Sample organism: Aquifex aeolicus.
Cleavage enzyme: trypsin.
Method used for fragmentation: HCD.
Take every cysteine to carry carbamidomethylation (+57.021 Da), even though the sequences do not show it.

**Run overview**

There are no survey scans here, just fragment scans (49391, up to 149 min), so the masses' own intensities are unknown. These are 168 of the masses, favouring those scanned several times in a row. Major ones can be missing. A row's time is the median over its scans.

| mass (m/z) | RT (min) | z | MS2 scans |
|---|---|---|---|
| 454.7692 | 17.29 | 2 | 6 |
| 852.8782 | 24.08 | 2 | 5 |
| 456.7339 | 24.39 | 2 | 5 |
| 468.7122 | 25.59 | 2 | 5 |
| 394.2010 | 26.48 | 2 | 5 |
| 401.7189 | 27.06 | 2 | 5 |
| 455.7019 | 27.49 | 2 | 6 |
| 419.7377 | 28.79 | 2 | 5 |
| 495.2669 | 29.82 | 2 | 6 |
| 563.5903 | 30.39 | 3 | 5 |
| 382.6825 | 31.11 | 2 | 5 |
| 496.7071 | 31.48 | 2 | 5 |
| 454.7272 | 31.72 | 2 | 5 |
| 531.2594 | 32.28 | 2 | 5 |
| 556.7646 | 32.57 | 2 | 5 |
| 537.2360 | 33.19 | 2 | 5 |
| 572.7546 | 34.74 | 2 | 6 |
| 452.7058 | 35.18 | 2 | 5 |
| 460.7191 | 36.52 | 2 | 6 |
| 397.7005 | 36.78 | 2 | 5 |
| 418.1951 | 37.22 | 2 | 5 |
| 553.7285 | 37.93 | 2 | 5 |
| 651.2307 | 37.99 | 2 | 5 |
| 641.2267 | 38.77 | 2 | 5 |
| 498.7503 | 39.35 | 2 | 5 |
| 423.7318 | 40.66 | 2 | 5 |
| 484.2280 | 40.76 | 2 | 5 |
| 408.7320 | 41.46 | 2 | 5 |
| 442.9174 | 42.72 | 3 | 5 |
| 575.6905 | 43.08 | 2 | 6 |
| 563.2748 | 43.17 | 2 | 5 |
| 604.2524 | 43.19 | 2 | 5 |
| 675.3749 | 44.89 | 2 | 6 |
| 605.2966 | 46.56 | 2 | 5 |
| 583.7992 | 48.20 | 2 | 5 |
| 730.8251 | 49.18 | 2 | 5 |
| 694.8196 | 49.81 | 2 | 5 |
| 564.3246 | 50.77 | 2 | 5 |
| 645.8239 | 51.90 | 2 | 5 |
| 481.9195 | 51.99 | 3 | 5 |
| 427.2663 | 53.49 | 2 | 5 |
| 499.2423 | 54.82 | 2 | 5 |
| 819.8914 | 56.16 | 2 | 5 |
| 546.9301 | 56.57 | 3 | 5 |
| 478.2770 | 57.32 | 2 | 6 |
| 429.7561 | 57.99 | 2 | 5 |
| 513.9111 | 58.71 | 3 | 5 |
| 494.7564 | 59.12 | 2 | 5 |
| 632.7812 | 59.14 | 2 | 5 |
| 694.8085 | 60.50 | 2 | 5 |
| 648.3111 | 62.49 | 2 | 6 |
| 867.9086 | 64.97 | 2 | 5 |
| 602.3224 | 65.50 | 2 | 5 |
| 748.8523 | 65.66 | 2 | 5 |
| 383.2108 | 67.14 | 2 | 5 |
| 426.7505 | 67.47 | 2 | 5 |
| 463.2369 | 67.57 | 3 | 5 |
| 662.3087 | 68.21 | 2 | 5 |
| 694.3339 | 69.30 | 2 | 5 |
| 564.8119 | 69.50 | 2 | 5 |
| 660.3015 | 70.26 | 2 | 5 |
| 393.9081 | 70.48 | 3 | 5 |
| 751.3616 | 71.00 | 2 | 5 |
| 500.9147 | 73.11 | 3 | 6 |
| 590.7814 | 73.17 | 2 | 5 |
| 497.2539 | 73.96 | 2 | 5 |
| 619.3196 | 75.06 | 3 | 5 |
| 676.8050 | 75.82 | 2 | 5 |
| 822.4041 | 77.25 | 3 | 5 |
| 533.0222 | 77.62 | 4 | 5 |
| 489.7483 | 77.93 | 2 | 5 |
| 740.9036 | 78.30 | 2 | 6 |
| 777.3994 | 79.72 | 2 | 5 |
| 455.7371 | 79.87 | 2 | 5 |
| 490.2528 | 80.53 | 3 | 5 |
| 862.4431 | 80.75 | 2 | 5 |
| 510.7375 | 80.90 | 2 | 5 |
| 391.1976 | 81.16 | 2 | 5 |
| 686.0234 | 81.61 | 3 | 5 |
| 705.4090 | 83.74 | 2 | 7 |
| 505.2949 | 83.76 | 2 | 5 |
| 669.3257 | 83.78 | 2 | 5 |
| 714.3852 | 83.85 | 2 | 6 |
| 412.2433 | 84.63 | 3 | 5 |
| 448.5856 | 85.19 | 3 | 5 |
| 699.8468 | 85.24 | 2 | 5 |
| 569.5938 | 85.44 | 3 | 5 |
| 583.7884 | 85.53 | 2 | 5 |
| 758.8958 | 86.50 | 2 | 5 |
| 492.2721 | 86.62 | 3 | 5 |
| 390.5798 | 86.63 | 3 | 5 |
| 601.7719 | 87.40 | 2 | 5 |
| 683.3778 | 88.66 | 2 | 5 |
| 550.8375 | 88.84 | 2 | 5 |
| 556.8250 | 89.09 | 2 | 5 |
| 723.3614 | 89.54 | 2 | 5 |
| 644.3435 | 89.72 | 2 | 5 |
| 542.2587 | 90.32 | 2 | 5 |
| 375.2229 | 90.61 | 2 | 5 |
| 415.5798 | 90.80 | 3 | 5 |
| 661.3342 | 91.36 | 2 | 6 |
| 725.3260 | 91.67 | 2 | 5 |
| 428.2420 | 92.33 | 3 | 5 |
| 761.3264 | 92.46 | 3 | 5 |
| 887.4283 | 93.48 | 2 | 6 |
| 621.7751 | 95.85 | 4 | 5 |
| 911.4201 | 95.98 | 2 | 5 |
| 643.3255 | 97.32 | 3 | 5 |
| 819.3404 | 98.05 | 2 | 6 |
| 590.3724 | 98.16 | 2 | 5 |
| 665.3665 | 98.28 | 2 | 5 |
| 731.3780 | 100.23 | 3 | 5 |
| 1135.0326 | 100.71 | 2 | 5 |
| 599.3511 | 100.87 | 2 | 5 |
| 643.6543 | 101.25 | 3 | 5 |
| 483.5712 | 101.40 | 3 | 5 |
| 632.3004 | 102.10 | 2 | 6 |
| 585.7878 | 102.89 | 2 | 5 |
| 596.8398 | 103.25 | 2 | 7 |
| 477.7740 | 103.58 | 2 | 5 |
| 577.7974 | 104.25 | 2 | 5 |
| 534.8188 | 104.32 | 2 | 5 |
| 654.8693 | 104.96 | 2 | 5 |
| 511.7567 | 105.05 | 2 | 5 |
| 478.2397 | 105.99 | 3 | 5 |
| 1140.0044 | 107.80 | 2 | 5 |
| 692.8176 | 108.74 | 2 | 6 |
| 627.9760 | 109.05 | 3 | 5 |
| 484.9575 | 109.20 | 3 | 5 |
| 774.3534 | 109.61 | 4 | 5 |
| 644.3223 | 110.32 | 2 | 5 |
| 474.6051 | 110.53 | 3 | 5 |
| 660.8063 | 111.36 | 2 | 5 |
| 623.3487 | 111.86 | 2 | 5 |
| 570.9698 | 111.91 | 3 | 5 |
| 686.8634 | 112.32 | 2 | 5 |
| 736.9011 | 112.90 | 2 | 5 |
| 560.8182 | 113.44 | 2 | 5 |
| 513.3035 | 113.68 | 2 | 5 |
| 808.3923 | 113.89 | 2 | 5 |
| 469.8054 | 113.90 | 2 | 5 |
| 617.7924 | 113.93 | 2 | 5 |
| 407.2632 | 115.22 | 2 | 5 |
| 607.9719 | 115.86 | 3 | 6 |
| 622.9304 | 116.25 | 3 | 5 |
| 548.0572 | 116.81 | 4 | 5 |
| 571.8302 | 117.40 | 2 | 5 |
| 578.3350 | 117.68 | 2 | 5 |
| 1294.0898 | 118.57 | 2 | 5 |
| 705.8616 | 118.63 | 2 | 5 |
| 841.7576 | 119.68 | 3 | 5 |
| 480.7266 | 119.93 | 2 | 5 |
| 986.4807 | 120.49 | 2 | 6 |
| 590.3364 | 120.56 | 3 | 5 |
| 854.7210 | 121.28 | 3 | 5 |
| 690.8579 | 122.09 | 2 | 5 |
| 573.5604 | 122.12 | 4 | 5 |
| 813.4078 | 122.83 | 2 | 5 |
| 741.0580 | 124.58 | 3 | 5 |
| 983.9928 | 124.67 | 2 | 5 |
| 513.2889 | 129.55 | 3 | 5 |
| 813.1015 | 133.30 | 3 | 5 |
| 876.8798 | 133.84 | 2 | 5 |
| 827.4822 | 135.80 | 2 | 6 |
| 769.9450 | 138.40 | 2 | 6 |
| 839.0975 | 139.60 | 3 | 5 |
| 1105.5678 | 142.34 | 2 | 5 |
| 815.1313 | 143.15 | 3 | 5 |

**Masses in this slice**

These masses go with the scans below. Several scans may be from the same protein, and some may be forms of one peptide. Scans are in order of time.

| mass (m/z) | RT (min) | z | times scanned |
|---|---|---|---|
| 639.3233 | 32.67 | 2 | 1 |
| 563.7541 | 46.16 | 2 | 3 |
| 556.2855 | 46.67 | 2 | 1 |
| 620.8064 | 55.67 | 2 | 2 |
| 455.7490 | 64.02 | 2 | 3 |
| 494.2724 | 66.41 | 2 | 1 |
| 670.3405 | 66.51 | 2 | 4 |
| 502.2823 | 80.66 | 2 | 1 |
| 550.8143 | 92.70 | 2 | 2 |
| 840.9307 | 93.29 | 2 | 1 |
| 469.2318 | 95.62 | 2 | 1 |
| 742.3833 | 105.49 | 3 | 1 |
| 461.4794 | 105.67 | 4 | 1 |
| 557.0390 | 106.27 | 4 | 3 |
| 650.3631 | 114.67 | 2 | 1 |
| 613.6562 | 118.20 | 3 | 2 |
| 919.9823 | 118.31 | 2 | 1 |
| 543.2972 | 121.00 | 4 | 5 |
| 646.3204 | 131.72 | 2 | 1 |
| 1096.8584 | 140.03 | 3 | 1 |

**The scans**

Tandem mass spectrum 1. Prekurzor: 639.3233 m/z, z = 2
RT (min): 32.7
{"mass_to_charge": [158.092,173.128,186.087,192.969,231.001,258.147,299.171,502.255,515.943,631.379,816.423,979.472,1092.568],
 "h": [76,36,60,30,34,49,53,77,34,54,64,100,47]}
Putative IDs:
1. NALYGEKPEEK 85%
Source protein: Small ribosomal subunit protein bS1 (rpsA, O67462)
Peak assignments: 158.092 [a2], 186.087 [b2], 258.147 [y2-H2O], 299.171 [b3], 502.255 [y4], 816.423 [y7], 979.472 [y8], 1092.568 [y9]

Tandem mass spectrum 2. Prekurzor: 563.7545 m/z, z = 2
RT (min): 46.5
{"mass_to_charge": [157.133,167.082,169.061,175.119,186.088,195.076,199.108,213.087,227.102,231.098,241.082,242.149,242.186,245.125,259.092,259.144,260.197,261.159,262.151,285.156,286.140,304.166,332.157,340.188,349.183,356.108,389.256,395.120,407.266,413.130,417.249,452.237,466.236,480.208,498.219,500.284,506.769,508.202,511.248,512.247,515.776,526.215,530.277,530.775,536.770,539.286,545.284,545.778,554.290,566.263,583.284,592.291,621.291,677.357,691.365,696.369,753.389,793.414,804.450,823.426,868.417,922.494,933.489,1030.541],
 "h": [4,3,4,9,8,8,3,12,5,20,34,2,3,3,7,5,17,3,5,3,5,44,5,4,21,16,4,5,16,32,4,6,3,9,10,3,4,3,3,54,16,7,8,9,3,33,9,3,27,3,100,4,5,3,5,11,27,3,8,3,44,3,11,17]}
Putative IDs:
1. EEDGLAYSSR 99%
Source protein: Pantothenate synthetase (panC, O67891)
Peak assignments: 175.119 [y1], 231.098 [a2], 241.082 [b2-H2O], 242.149 [int(GLA)], 245.125 [y2-NH3], 259.092 [b2], 262.151 [y2], 286.140 [int(DGL)], 332.157 [y3-NH3], 349.183 [y3], 356.108 [b3-H2O], 413.130 [b4-H2O], 512.247 [y4], 526.215 [b5-H2O], 566.263 [y5-NH3], 583.284 [y5], 696.369 [y6], 753.389 [y7], 868.417 [y8]

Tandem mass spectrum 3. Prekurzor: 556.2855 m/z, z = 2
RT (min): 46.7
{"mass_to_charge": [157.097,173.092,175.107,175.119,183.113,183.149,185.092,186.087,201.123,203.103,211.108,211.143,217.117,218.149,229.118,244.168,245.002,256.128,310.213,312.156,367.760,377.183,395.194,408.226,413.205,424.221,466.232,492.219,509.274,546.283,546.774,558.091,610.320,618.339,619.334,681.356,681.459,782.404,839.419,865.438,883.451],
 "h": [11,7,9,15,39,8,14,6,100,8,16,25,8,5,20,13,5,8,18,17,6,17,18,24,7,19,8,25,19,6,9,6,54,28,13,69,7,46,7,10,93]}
Putative IDs:
1. EVTTATTGGFK 99%
Source protein: Small ribosomal subunit protein bS1 (rpsA, O67462)
Peak assignments: 173.092 [int(TA)], 175.107 [int(TT-CO)], 185.092 [int(TT-H2O)], 201.123 [a2], 203.103 [int(TT)], 211.108 [b2-H2O], 229.118 [b2], 312.156 [b3-H2O], 408.226 [y4], 413.205 [b4-H2O], 509.274 [y5], 610.320 [y6], 681.356 [y7], 782.404 [y8], 865.438 [y9-H2O], 883.451 [y9]

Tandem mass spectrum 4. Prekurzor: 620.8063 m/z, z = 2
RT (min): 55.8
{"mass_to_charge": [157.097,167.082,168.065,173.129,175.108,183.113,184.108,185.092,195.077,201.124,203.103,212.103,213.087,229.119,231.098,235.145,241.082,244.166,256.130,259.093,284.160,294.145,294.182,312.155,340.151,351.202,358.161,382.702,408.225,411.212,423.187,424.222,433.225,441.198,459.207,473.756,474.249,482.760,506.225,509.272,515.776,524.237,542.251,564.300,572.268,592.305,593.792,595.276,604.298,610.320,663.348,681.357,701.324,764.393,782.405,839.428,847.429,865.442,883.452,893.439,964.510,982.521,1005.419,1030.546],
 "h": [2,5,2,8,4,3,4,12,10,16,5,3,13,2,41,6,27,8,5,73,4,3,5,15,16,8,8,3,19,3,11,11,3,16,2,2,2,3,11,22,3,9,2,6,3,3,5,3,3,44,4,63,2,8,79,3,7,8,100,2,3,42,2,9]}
Relative to scan 3, the neutral mass is about 129.04 Da heavier. Shared peaks include that scan's y4, y5, y6, y7, y8 and y9. Shifted by that mass: scan 3's b2 to 358.161 (b3 here).
Putative IDs:
1. EEVTTATTGGFK 99%
Source protein: Small ribosomal subunit protein bS1 (rpsA, O67462)
Peak assignments: 173.129 [int(VT-CO)], 175.108 [int(TT-CO)], 183.113 [int(VT-H2O)], 185.092 [int(TT-H2O)], 201.124 [int(VT)], 203.103 [int(TT)], 229.119 [int(EV)], 231.098 [a2], 241.082 [b2-H2O], 259.093 [b2], 294.182 [y2], 340.151 [b3-H2O], 351.202 [y3], 358.161 [b3], 382.702 [y8-H2O 2+], 408.225 [y4], 433.225 [y9-H2O 2+], 441.198 [b4-H2O], 459.207 [b4], 482.760 [y10-H2O 2+], 509.272 [y5], 542.251 [b5-H2O], 592.305 [y6-H2O], 610.320 [y6], 663.348 [y7-H2O], 681.357 [y7], 764.393 [y8-H2O], 782.405 [y8], 865.442 [y9-H2O], 883.452 [y9], 964.510 [y10-H2O], 982.521 [y10]

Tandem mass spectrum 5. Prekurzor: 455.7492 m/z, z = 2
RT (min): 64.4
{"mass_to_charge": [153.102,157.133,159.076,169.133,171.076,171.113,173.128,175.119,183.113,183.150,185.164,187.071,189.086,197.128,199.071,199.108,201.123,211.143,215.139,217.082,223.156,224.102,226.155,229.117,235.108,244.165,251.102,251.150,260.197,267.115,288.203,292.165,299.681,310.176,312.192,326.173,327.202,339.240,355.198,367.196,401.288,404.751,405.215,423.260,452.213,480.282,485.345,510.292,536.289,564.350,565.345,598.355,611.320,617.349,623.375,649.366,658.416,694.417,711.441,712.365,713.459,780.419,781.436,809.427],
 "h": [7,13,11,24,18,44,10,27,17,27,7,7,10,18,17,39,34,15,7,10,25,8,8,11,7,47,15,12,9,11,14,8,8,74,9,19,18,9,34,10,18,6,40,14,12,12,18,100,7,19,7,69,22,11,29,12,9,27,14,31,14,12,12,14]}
Putative IDs:
1. ESALSIYK 99%
Source protein: Pantothenate synthetase (panC, O67891)
Peak assignments: 189.086 [a2], 199.071 [b2-H2O], 217.082 [b2], 292.165 [y2-H2O], 310.176 [y2], 312.192 [y5 2+], 423.260 [y3], 510.292 [y4], 623.375 [y5], 694.417 [y6]

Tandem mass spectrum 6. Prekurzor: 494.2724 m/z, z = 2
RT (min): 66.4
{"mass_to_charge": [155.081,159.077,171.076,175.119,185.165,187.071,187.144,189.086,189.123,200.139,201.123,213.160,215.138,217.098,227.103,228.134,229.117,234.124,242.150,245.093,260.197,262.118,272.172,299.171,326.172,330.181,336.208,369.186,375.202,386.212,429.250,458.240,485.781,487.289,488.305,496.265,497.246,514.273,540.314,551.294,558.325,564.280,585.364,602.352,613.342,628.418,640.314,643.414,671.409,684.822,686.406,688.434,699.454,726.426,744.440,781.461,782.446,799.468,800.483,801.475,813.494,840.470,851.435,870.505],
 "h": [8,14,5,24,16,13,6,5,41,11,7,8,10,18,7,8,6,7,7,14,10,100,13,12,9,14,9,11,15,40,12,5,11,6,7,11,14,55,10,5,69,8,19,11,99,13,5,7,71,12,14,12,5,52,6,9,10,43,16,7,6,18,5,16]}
Putative IDs:
1. FNIVQPNR 99%
Source protein: Pantothenate synthetase (panC, O67891)
Peak assignments: 175.119 [y1], 234.124 [a2], 245.093 [b2-NH3], 262.118 [b2], 369.186 [y3-NH3], 375.202 [b3], 386.212 [y3], 496.265 [y4-H2O], 497.246 [y4-NH3], 514.273 [y4], 613.342 [y5], 726.426 [y6], 840.470 [y7]

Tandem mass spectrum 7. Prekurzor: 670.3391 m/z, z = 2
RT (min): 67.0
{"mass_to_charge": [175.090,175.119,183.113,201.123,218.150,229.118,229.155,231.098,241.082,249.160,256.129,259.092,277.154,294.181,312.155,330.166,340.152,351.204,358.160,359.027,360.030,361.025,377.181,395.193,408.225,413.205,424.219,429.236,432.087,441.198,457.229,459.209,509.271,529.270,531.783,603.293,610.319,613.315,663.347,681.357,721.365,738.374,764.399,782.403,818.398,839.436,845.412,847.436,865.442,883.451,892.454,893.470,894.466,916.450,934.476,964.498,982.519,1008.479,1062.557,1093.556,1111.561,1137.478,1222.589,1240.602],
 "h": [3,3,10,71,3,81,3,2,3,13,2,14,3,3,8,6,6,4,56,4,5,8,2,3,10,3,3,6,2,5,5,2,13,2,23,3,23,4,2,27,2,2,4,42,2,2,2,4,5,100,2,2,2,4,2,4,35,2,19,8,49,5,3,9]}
Compared with scan 4, this peptide measures about 99.07 Da heavier. Recurring here: that scan's y3, y4, y5, y6, y7, y8, y9 and y10. Moved by the same mass: scan 4's b2 to 358.160 (b3 here), b3 to 457.229 (b4 here).
Putative IDs:
1. VEEVTTATTGGFK 99%
Source protein: Small ribosomal subunit protein bS1 (rpsA, O67462)
Peak assignments: 201.123 [a2], 229.118 [b2], 231.098 [int(EE-CO)], 241.082 [int(EE-H2O)], 259.092 [int(EE)], 277.154 [y2-NH3], 294.181 [y2], 330.166 [a3], 340.152 [b3-H2O], 351.204 [y3], 358.160 [b3], 408.225 [y4], 429.236 [a4], 457.229 [b4], 459.209 [int(EEVT)], 509.271 [y5], 610.319 [y6], 663.347 [y7-H2O], 681.357 [y7], 764.399 [y8-H2O], 782.403 [y8], 865.442 [y9-H2O], 883.451 [y9], 982.519 [y10], 1093.556 [y11-H2O], 1111.561 [y11], 1222.589 [y12-H2O], 1240.602 [y12]

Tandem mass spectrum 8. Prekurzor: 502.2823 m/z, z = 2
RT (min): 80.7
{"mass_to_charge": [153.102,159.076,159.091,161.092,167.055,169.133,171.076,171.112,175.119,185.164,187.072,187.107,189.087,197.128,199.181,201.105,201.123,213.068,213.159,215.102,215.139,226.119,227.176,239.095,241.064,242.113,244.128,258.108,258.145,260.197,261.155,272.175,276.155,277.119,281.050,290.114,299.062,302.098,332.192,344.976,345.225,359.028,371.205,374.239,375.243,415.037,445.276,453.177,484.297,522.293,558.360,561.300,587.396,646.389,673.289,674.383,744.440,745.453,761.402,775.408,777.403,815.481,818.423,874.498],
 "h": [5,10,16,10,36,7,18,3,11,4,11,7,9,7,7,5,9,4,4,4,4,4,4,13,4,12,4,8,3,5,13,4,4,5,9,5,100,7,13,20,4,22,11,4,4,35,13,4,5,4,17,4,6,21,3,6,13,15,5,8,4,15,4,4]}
Putative IDs:
1. STAWLIANK 99%
Source protein: ATP phosphoribosyltransferase (hisG, O67543)
Peak assignments: 159.091 [imm. W], 161.092 [a2], 171.076 [b2-H2O], 189.087 [b2], 242.113 [b3-H2O], 244.128 [y2-NH3], 261.155 [y2], 332.192 [y3], 371.205 [int(AWL)], 445.276 [y4], 558.360 [y5], 744.440 [y6], 815.481 [y7]

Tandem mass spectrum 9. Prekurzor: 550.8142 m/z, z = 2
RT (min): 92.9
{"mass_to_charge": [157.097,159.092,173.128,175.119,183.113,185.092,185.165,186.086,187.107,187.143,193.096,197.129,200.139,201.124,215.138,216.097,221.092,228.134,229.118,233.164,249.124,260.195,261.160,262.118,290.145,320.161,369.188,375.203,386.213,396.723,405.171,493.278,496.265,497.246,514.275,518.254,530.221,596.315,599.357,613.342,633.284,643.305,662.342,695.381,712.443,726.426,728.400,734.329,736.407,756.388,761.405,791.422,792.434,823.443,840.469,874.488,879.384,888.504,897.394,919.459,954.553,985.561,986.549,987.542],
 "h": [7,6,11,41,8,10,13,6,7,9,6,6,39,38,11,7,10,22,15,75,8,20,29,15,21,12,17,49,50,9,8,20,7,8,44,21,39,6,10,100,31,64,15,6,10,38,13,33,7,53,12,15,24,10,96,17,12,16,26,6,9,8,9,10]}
Against scan 6, this peptide measures about 113.08 Da heavier. Recurring here: scan 6's y1, y3, y4, y5, y6 and y7. Moved by the same mass: scan 6's b2 to 375.203 (b3 here).
Putative IDs:
1. LFNIVQPNR 99%
Source protein: Pantothenate synthetase (panC, O67891)
Peak assignments: 175.119 [y1], 200.139 [int(NI-CO)], 228.134 [int(NI)], 233.164 [a2], 249.124 [y4-NH3 2+], 261.160 [b2], 262.118 [int(FN)], 369.188 [y3-NH3], 375.203 [b3], 386.213 [y3], 496.265 [y4-H2O], 497.246 [y4-NH3], 514.275 [y4], 596.315 [y5-NH3], 613.342 [y5], 726.426 [y6], 823.443 [y7-NH3], 840.469 [y7], 987.542 [y8]

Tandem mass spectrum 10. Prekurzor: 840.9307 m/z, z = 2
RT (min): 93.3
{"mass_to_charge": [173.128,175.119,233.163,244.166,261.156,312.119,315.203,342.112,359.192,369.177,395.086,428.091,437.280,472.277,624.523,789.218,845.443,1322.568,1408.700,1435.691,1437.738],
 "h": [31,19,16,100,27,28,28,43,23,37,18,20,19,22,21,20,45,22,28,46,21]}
Putative IDs: no reliable match

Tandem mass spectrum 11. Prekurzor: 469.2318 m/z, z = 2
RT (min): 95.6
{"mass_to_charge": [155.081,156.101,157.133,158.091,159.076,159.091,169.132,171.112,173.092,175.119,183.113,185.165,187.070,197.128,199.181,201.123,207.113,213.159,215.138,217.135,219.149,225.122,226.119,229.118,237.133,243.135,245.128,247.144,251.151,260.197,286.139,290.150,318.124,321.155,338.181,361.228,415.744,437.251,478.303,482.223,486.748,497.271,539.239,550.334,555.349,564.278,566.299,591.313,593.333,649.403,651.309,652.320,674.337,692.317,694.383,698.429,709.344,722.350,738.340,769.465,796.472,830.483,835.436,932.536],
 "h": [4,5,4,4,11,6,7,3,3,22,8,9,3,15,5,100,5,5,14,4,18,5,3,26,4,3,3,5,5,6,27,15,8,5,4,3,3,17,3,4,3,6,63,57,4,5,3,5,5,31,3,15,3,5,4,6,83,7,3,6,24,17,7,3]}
Putative IDs:
1. DLGIGFCR 99%
Source protein: ATP phosphoribosyltransferase (hisG, O67543)
Peak assignments: 158.091 [y1-NH3], 171.112 [int(LG)], 175.119 [y1], 201.123 [a2], 229.118 [b2], 286.139 [b3], 318.124 [y2-NH3], 482.223 [y3], 539.239 [y4], 652.320 [y5], 692.317 [y6-NH3], 709.344 [y6]

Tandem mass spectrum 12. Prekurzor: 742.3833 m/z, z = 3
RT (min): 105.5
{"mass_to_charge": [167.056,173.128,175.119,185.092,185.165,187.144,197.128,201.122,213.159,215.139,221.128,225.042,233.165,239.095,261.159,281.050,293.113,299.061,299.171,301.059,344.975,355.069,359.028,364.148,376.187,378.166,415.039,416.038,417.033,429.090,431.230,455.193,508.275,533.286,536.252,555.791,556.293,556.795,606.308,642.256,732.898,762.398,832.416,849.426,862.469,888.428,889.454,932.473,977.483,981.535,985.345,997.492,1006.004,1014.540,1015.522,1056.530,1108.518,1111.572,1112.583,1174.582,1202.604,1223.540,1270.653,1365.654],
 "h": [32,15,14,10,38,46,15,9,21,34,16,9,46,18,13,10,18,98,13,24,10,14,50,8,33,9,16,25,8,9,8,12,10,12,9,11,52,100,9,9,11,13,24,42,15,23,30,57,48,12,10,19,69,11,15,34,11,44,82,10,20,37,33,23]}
Putative IDs:
1. ITFSINALYGEKPEEKEEK 90%
Source protein: Small ribosomal subunit protein bS1 (rpsA, O67462)
Peak assignments: 187.144 [a2], 197.128 [b2-H2O], 215.139 [b2], 299.171 [int(INA)], 431.230 [b4-H2O], 533.286 [y4], 832.416 [y14 2+], 888.428 [y7], 932.473 [y16 2+], 997.492 [y17-NH3 2+], 1006.004 [y17 2+], 1056.530 [y18 2+], 1202.604 [y10], 1365.654 [y11]

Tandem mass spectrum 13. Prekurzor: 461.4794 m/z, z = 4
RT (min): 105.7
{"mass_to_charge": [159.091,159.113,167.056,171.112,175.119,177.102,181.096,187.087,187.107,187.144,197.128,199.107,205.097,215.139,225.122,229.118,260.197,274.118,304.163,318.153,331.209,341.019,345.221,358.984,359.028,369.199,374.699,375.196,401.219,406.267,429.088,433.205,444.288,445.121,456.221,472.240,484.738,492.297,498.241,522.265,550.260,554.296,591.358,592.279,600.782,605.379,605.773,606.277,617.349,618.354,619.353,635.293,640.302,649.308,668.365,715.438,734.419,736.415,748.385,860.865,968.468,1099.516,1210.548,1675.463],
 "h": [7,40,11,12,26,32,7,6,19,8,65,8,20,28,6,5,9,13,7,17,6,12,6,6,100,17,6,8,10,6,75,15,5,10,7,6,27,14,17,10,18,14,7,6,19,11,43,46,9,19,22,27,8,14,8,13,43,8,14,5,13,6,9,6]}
Putative IDs:
1. EIGFVPTMGYLHEGHR 99%
Source protein: Pantothenate synthetase (panC, O67891)
Peak assignments: 175.119 [y1], 215.139 [a2], 225.122 [b2-H2O], 304.163 [int(GFV)], 318.153 [y5 2+], 369.199 [y3], 374.699 [y6 2+], 401.219 [int(GFVP)], 433.205 [y11 3+], 456.221 [y7 2+], 484.738 [y8 2+], 498.241 [y4], 550.260 [y9 2+], 600.782 [y10 2+], 635.293 [y5], 640.302 [y11-H2O 2+], 649.308 [y11 2+], 748.385 [y6], 968.468 [y8], 1099.516 [y9]

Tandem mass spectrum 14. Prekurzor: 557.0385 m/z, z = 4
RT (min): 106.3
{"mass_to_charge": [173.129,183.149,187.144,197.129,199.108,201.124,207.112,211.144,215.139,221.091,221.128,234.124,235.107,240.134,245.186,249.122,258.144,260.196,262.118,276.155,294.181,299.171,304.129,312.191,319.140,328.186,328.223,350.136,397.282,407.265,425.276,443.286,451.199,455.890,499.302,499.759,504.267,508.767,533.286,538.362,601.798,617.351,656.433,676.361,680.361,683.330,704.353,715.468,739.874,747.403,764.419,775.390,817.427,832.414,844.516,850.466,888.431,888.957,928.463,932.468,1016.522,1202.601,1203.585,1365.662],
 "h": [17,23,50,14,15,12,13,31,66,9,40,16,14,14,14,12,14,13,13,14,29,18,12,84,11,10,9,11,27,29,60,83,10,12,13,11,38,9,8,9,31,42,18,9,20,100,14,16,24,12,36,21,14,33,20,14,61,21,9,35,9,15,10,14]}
Same neutral mass as scan 12, at another charge. The peaks in common include that scan's b2, y4, y7, y10, y11, y14 2+ and y16 2+.
Putative IDs:
1. ITFSINALYGEKPEEKEEK 99%
Source protein: Small ribosomal subunit protein bS1 (rpsA, O67462)
Peak assignments: 187.144 [a2], 197.129 [b2-H2O], 215.139 [b2], 258.144 [y2-H2O], 276.155 [y2], 299.171 [int(INA)], 350.136 [int(YGE)], 455.890 [y11 3+], 499.759 [y8-H2O 2+], 508.767 [y8 2+], 533.286 [y4], 601.798 [y10 2+], 676.361 [b6], 683.330 [y11 2+], 739.874 [y12 2+], 747.403 [b7], 775.390 [y13 2+], 832.414 [y14 2+], 888.431 [y7], 888.957 [y15 2+], 932.468 [y16 2+], 1016.522 [y8], 1202.601 [y10], 1365.662 [y11]

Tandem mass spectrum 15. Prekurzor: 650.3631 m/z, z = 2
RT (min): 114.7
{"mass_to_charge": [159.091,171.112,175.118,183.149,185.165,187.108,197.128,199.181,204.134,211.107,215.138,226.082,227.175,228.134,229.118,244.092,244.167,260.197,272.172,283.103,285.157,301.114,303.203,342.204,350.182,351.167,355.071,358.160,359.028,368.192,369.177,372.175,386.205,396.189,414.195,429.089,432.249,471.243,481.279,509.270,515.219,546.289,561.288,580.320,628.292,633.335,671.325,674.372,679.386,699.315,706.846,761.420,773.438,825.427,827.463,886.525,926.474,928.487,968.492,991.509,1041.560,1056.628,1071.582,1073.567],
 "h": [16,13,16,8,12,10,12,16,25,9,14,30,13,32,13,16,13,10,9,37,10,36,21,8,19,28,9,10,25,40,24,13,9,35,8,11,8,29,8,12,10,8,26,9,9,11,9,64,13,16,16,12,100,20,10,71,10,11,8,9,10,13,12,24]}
Putative IDs:
1. ENGLIVIEEVGK 99%
Source protein: ATP phosphoribosyltransferase (hisG, O67543)
Peak assignments: 171.112 [int(GL)], 187.108 [y2-NH3], 199.181 [int(LI-CO)], 204.134 [y2], 211.107 [int(EV-H2O)], 226.082 [b2-H2O], 227.175 [int(LI)], 229.118 [int(EV)], 244.092 [b2], 283.103 [b3-H2O], 285.157 [int(NGL)], 301.114 [b3], 303.203 [y3], 342.204 [int(VIE)], 358.160 [int(EEV)], 372.175 [int(IEE)], 386.205 [a4], 396.189 [b4-H2O], 414.195 [b4], 432.249 [y4], 471.243 [int(VIEE)], 509.270 [b5-H2O], 561.288 [y5], 674.372 [y6], 773.438 [y7], 886.525 [y8], 1056.628 [y10]

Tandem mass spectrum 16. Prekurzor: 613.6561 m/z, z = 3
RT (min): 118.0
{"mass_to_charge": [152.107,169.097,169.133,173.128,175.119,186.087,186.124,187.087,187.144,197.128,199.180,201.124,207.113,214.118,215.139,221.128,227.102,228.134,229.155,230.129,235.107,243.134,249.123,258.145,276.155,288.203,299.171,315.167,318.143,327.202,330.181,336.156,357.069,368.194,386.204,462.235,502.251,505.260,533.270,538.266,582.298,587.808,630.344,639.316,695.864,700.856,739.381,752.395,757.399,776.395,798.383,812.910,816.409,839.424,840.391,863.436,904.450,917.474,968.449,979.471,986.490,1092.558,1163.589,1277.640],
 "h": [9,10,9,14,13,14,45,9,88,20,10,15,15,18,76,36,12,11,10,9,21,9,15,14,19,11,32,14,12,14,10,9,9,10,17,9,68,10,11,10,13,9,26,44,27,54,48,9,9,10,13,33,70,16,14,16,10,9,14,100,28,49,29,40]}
Compared with scan 14, the neutral mass is about 386.18 Da lighter. The peaks in common include scan 14's b2 and y2. Moved by the same mass, divided by the ion's charge: that scan's y7 to 502.251 (y4 here), y8 to 630.344 (y5 here), y10 to 816.409 (y7 here), y11 to 979.471 (y8 here), y13 2+ to 582.298 (y10 2+ here).
Putative IDs:
1. ITFSINALYGEKPEEK 99%
Source protein: Small ribosomal subunit protein bS1 (rpsA, O67462)
Peak assignments: 173.128 [int(SI-CO)], 186.087 [int(NA)], 187.144 [a2], 197.128 [b2-H2O], 201.124 [int(SI)], 207.113 [int(FS-CO)], 215.139 [b2], 221.128 [int(TF-CO)], 227.102 [int(PE)], 228.134 [int(IN)], 235.107 [int(FS)], 249.123 [int(TF)], 258.145 [y2-H2O], 276.155 [y2], 299.171 [int(INA)], 315.167 [int(SIN)], 318.143 [int(TFS-H2O)], 336.156 [int(TFS)], 386.204 [int(SINA)], 462.235 [int(FSIN)], 502.251 [y4], 538.266 [y9-NH3 2+], 582.298 [y10 2+], 630.344 [y5], 639.316 [y11 2+], 695.864 [y12 2+], 739.381 [y13 2+], 812.910 [y14 2+], 816.409 [y7], 863.436 [y15 2+], 979.471 [y8], 1092.558 [y9], 1163.589 [y10], 1277.640 [y11]

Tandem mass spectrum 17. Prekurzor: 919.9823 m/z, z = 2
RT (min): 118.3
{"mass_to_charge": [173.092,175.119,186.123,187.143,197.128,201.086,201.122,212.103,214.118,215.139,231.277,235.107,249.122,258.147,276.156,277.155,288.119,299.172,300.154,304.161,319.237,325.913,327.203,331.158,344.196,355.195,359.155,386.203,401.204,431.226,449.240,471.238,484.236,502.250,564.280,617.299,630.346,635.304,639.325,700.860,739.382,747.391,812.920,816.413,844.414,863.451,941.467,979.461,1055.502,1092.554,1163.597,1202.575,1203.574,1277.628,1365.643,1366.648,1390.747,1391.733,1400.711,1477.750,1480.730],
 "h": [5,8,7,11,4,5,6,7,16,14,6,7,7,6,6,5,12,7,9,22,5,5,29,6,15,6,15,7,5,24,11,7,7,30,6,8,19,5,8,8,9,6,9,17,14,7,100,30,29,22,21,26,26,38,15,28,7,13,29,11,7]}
The same neutral mass as scan 16, in a different charge state and at about the same time. Shared peaks include that scan's y8, y9, y10, y11, y11 2+, y13 2+, y14 2+ and y15 2+.
Putative IDs:
1. ITFSINALYGEKPEEK 99%
Source protein: Small ribosomal subunit protein bS1 (rpsA, O67462)
Peak assignments: 187.143 [a2], 197.128 [b2-H2O], 215.139 [b2], 258.147 [y2-H2O], 276.156 [y2], 299.172 [int(INA)], 344.196 [b3-H2O], 386.203 [int(SINA)], 431.226 [b4-H2O], 449.240 [b4], 484.236 [y4-H2O], 502.250 [y4], 630.346 [y5], 639.325 [y11 2+], 739.382 [y13 2+], 747.391 [b7], 812.920 [y14 2+], 816.413 [y7], 863.451 [y15 2+], 979.461 [y8], 1092.554 [y9], 1163.597 [y10], 1277.628 [y11], 1390.747 [y12], 1477.750 [y13]
Apparently also in the isolation window: ATGEIYFNPPTNLDER, 2+, precursor 918.94. Ions: 173.092 [b2], 175.119 [y1], 304.161 [y2], 359.155 [b4], 635.304 [b6], 844.414 [y7], 941.467 [y8], 1202.575 [y10], 1365.643 [y11]

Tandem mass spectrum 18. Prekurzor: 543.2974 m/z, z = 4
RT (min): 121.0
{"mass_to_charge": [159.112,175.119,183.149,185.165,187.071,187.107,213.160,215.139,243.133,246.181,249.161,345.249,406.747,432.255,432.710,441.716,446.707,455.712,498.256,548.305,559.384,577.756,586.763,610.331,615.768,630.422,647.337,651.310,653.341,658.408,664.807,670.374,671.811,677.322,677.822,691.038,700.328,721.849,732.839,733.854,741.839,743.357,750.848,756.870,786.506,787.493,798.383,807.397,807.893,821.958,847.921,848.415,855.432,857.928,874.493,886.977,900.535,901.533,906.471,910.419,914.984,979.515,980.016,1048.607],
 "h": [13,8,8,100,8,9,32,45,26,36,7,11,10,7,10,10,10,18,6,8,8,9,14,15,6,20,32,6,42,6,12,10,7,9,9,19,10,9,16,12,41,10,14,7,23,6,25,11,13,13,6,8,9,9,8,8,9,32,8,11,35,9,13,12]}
Putative IDs:
1. VLEGEFRPGHFDGVATIVVK 99%
Source protein: Pantothenate synthetase (panC, O67891)
Peak assignments: 185.165 [a2], 187.071 [int(EG)], 213.160 [b2], 215.139 [int(TI)], 243.133 [int(LE)], 246.181 [y2], 345.249 [y3], 548.305 [y15 3+], 559.384 [y5], 610.331 [y17 3+], 630.422 [y6], 653.341 [y18 3+], 670.374 [y13 2+], 691.038 [y19 3+], 786.506 [y8], 821.958 [y15 2+], 847.921 [b16-H2O 2+], 848.415 [b16-NH3 2+], 901.533 [y9], 906.471 [y17-NH3 2+], 914.984 [y17 2+], 979.515 [y18 2+], 980.016 [y18 2+ M+1], 1048.607 [y10]

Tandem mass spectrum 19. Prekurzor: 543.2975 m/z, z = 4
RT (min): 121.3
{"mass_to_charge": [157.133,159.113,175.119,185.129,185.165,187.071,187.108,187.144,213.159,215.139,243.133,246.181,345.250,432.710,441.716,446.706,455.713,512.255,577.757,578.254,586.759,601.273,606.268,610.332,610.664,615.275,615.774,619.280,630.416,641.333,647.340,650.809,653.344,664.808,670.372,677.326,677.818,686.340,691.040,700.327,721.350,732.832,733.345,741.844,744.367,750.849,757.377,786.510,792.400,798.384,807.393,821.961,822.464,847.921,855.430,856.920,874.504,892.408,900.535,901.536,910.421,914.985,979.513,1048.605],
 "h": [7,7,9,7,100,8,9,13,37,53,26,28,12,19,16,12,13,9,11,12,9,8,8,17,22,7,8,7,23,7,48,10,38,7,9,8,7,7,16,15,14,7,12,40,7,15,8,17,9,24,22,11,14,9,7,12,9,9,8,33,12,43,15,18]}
Same precursor as scan 18 and at about the same time. The peaks in common include scan 18's y10, y13 2+, y15 2+, y17 2+, y17 3+, y18 2+, y18 3+ and y19 3+.
Putative IDs:
1. VLEGEFRPGHFDGVATIVVK 99%
Source protein: Pantothenate synthetase (panC, O67891)
Peak assignments: 185.165 [a2], 187.071 [int(EG)], 187.144 [int(TI-CO)], 213.159 [b2], 215.139 [int(TI)], 243.133 [int(LE)], 246.181 [y2], 345.250 [y3], 610.332 [y17 3+], 610.664 [y17 3+ M+1], 630.416 [y6], 653.344 [y18 3+], 670.372 [y13 2+], 691.040 [y19 3+], 721.350 [b13 2+], 786.510 [y8], 821.961 [y15 2+], 822.464 [y15 2+ M+1], 847.921 [b16-H2O 2+], 856.920 [b16 2+], 901.536 [y9], 914.985 [y17 2+], 979.513 [y18 2+], 1048.605 [y10]

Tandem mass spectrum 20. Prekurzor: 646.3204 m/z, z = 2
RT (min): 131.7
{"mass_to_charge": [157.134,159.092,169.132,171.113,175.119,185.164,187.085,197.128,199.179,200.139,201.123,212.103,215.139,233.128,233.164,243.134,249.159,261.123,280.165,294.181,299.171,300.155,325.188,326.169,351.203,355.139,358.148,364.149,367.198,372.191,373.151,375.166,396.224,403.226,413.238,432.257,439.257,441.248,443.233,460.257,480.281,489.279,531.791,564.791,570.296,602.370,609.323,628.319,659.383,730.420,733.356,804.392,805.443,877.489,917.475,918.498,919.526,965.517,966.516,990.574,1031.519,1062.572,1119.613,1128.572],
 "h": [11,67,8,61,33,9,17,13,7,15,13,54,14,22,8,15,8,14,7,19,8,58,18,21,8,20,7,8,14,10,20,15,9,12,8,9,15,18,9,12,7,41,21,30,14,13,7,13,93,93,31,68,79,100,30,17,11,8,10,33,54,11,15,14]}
Putative IDs:
1. YPNIAYEFFK 99%
Source protein: ATP phosphoribosyltransferase (hisG, O67543)
Peak assignments: 233.128 [a2], 261.123 [b2], 294.181 [y2], 299.171 [int(NIA)], 325.188 [int(PNI)], 364.149 [int(AYE)], 375.166 [b3], 396.224 [int(PNIA)], 441.248 [y3], 564.791 [y9 2+], 570.296 [y4], 733.356 [y5], 804.392 [y6], 917.475 [y7], 1031.519 [y8], 1128.572 [y9]

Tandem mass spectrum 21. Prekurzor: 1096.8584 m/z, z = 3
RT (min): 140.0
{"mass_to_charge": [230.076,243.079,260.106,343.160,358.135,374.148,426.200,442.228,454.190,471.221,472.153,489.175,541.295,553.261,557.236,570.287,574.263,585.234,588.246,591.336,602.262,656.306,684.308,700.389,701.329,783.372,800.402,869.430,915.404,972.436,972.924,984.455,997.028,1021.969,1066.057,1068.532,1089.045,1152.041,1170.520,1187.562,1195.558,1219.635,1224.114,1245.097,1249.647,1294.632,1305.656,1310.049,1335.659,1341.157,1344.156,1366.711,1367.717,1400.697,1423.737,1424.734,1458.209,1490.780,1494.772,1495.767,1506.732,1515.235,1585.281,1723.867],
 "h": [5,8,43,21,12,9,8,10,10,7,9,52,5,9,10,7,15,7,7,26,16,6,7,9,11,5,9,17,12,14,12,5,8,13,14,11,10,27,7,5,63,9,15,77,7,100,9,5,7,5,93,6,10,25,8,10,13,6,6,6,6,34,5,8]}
Putative IDs:
1. MQNDIVVVSIFVNPTQFGEGEDYDRYPR 99%
Source protein: Pantothenate synthetase (panC, O67891)
Peak assignments: 230.076 [int(ND)], 243.079 [b2-NH3], 260.106 [b2], 343.160 [int(NDI)], 358.135 [int(QND)], 374.148 [b3], 442.228 [int(NDIV)], 471.221 [int(QNDI)], 472.153 [b4-NH3], 489.175 [b4], 574.263 [a5], 585.234 [b5-NH3], 591.336 [y4], 602.262 [b5], 684.308 [b6-NH3], 701.329 [b6], 783.372 [b7-NH3], 800.402 [b7], 869.430 [y6], 915.404 [y15 2+], 972.436 [y16 2+], 984.455 [y7], 1021.969 [y17 2+], 1152.041 [y19 2+], 1170.520 [y9], 1195.558 [y20 2+], 1245.097 [y21 2+], 1294.632 [y22 2+], 1335.659 [y23-NH3 2+], 1344.156 [y23 2+], 1400.697 [y24 2+], 1458.209 [y25 2+], 1506.732 [y26-NH3 2+], 1515.235 [y26 2+]

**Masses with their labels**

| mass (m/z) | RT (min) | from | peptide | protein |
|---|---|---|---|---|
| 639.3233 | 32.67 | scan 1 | NALYGEKPEEK | rpsA |
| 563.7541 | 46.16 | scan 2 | EEDGLAYSSR | panC |
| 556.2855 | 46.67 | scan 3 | EVTTATTGGFK | rpsA |
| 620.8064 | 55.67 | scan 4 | EEVTTATTGGFK | rpsA |
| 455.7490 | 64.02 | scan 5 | ESALSIYK | panC |
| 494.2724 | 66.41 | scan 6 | FNIVQPNR | panC |
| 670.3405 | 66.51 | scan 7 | VEEVTTATTGGFK | rpsA |
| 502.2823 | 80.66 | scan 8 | STAWLIANK | hisG |
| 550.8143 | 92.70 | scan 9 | LFNIVQPNR | panC |
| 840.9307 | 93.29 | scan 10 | unknown | - |
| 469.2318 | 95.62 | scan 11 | DLGIGFCR | hisG |
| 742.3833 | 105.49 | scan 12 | ITFSINALYGEKPEEKEEK | rpsA |
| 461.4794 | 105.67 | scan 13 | EIGFVPTMGYLHEGHR | panC |
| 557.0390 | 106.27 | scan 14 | ITFSINALYGEKPEEKEEK | rpsA |
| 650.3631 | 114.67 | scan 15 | ENGLIVIEEVGK | hisG |
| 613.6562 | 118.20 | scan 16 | ITFSINALYGEKPEEK | rpsA |
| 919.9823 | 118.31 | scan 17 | ITFSINALYGEKPEEK | rpsA |
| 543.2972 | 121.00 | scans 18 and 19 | VLEGEFRPGHFDGVATIVVK | panC |
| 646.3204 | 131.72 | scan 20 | YPNIAYEFFK | hisG |
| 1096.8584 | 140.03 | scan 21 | MQNDIVVVSIFVNPTQFGEGEDYDRYPR | panC |

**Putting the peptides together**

- Scans 1, 3, 4, 7, 12, 14, 16 and 17: 6 peptides of Small ribosomal subunit protein bS1 (rpsA, O67462). These scans cover residues 493-524 of its 535 residues.
- Scans 2, 5, 6, 9, 13, 18, 19 and 21: 7 peptides of Pantothenate synthetase (panC, O67891). These scans cover residues 24-39, 47-74, 116-144, 179-188 and 198-205 of its 282 residues.
- Scans 8, 11, 15 and 20: 4 peptides of ATP phosphoribosyltransferase (hisG, O67543). These scans cover residues 83-90, 115-124 and 163-183 of its 214 residues.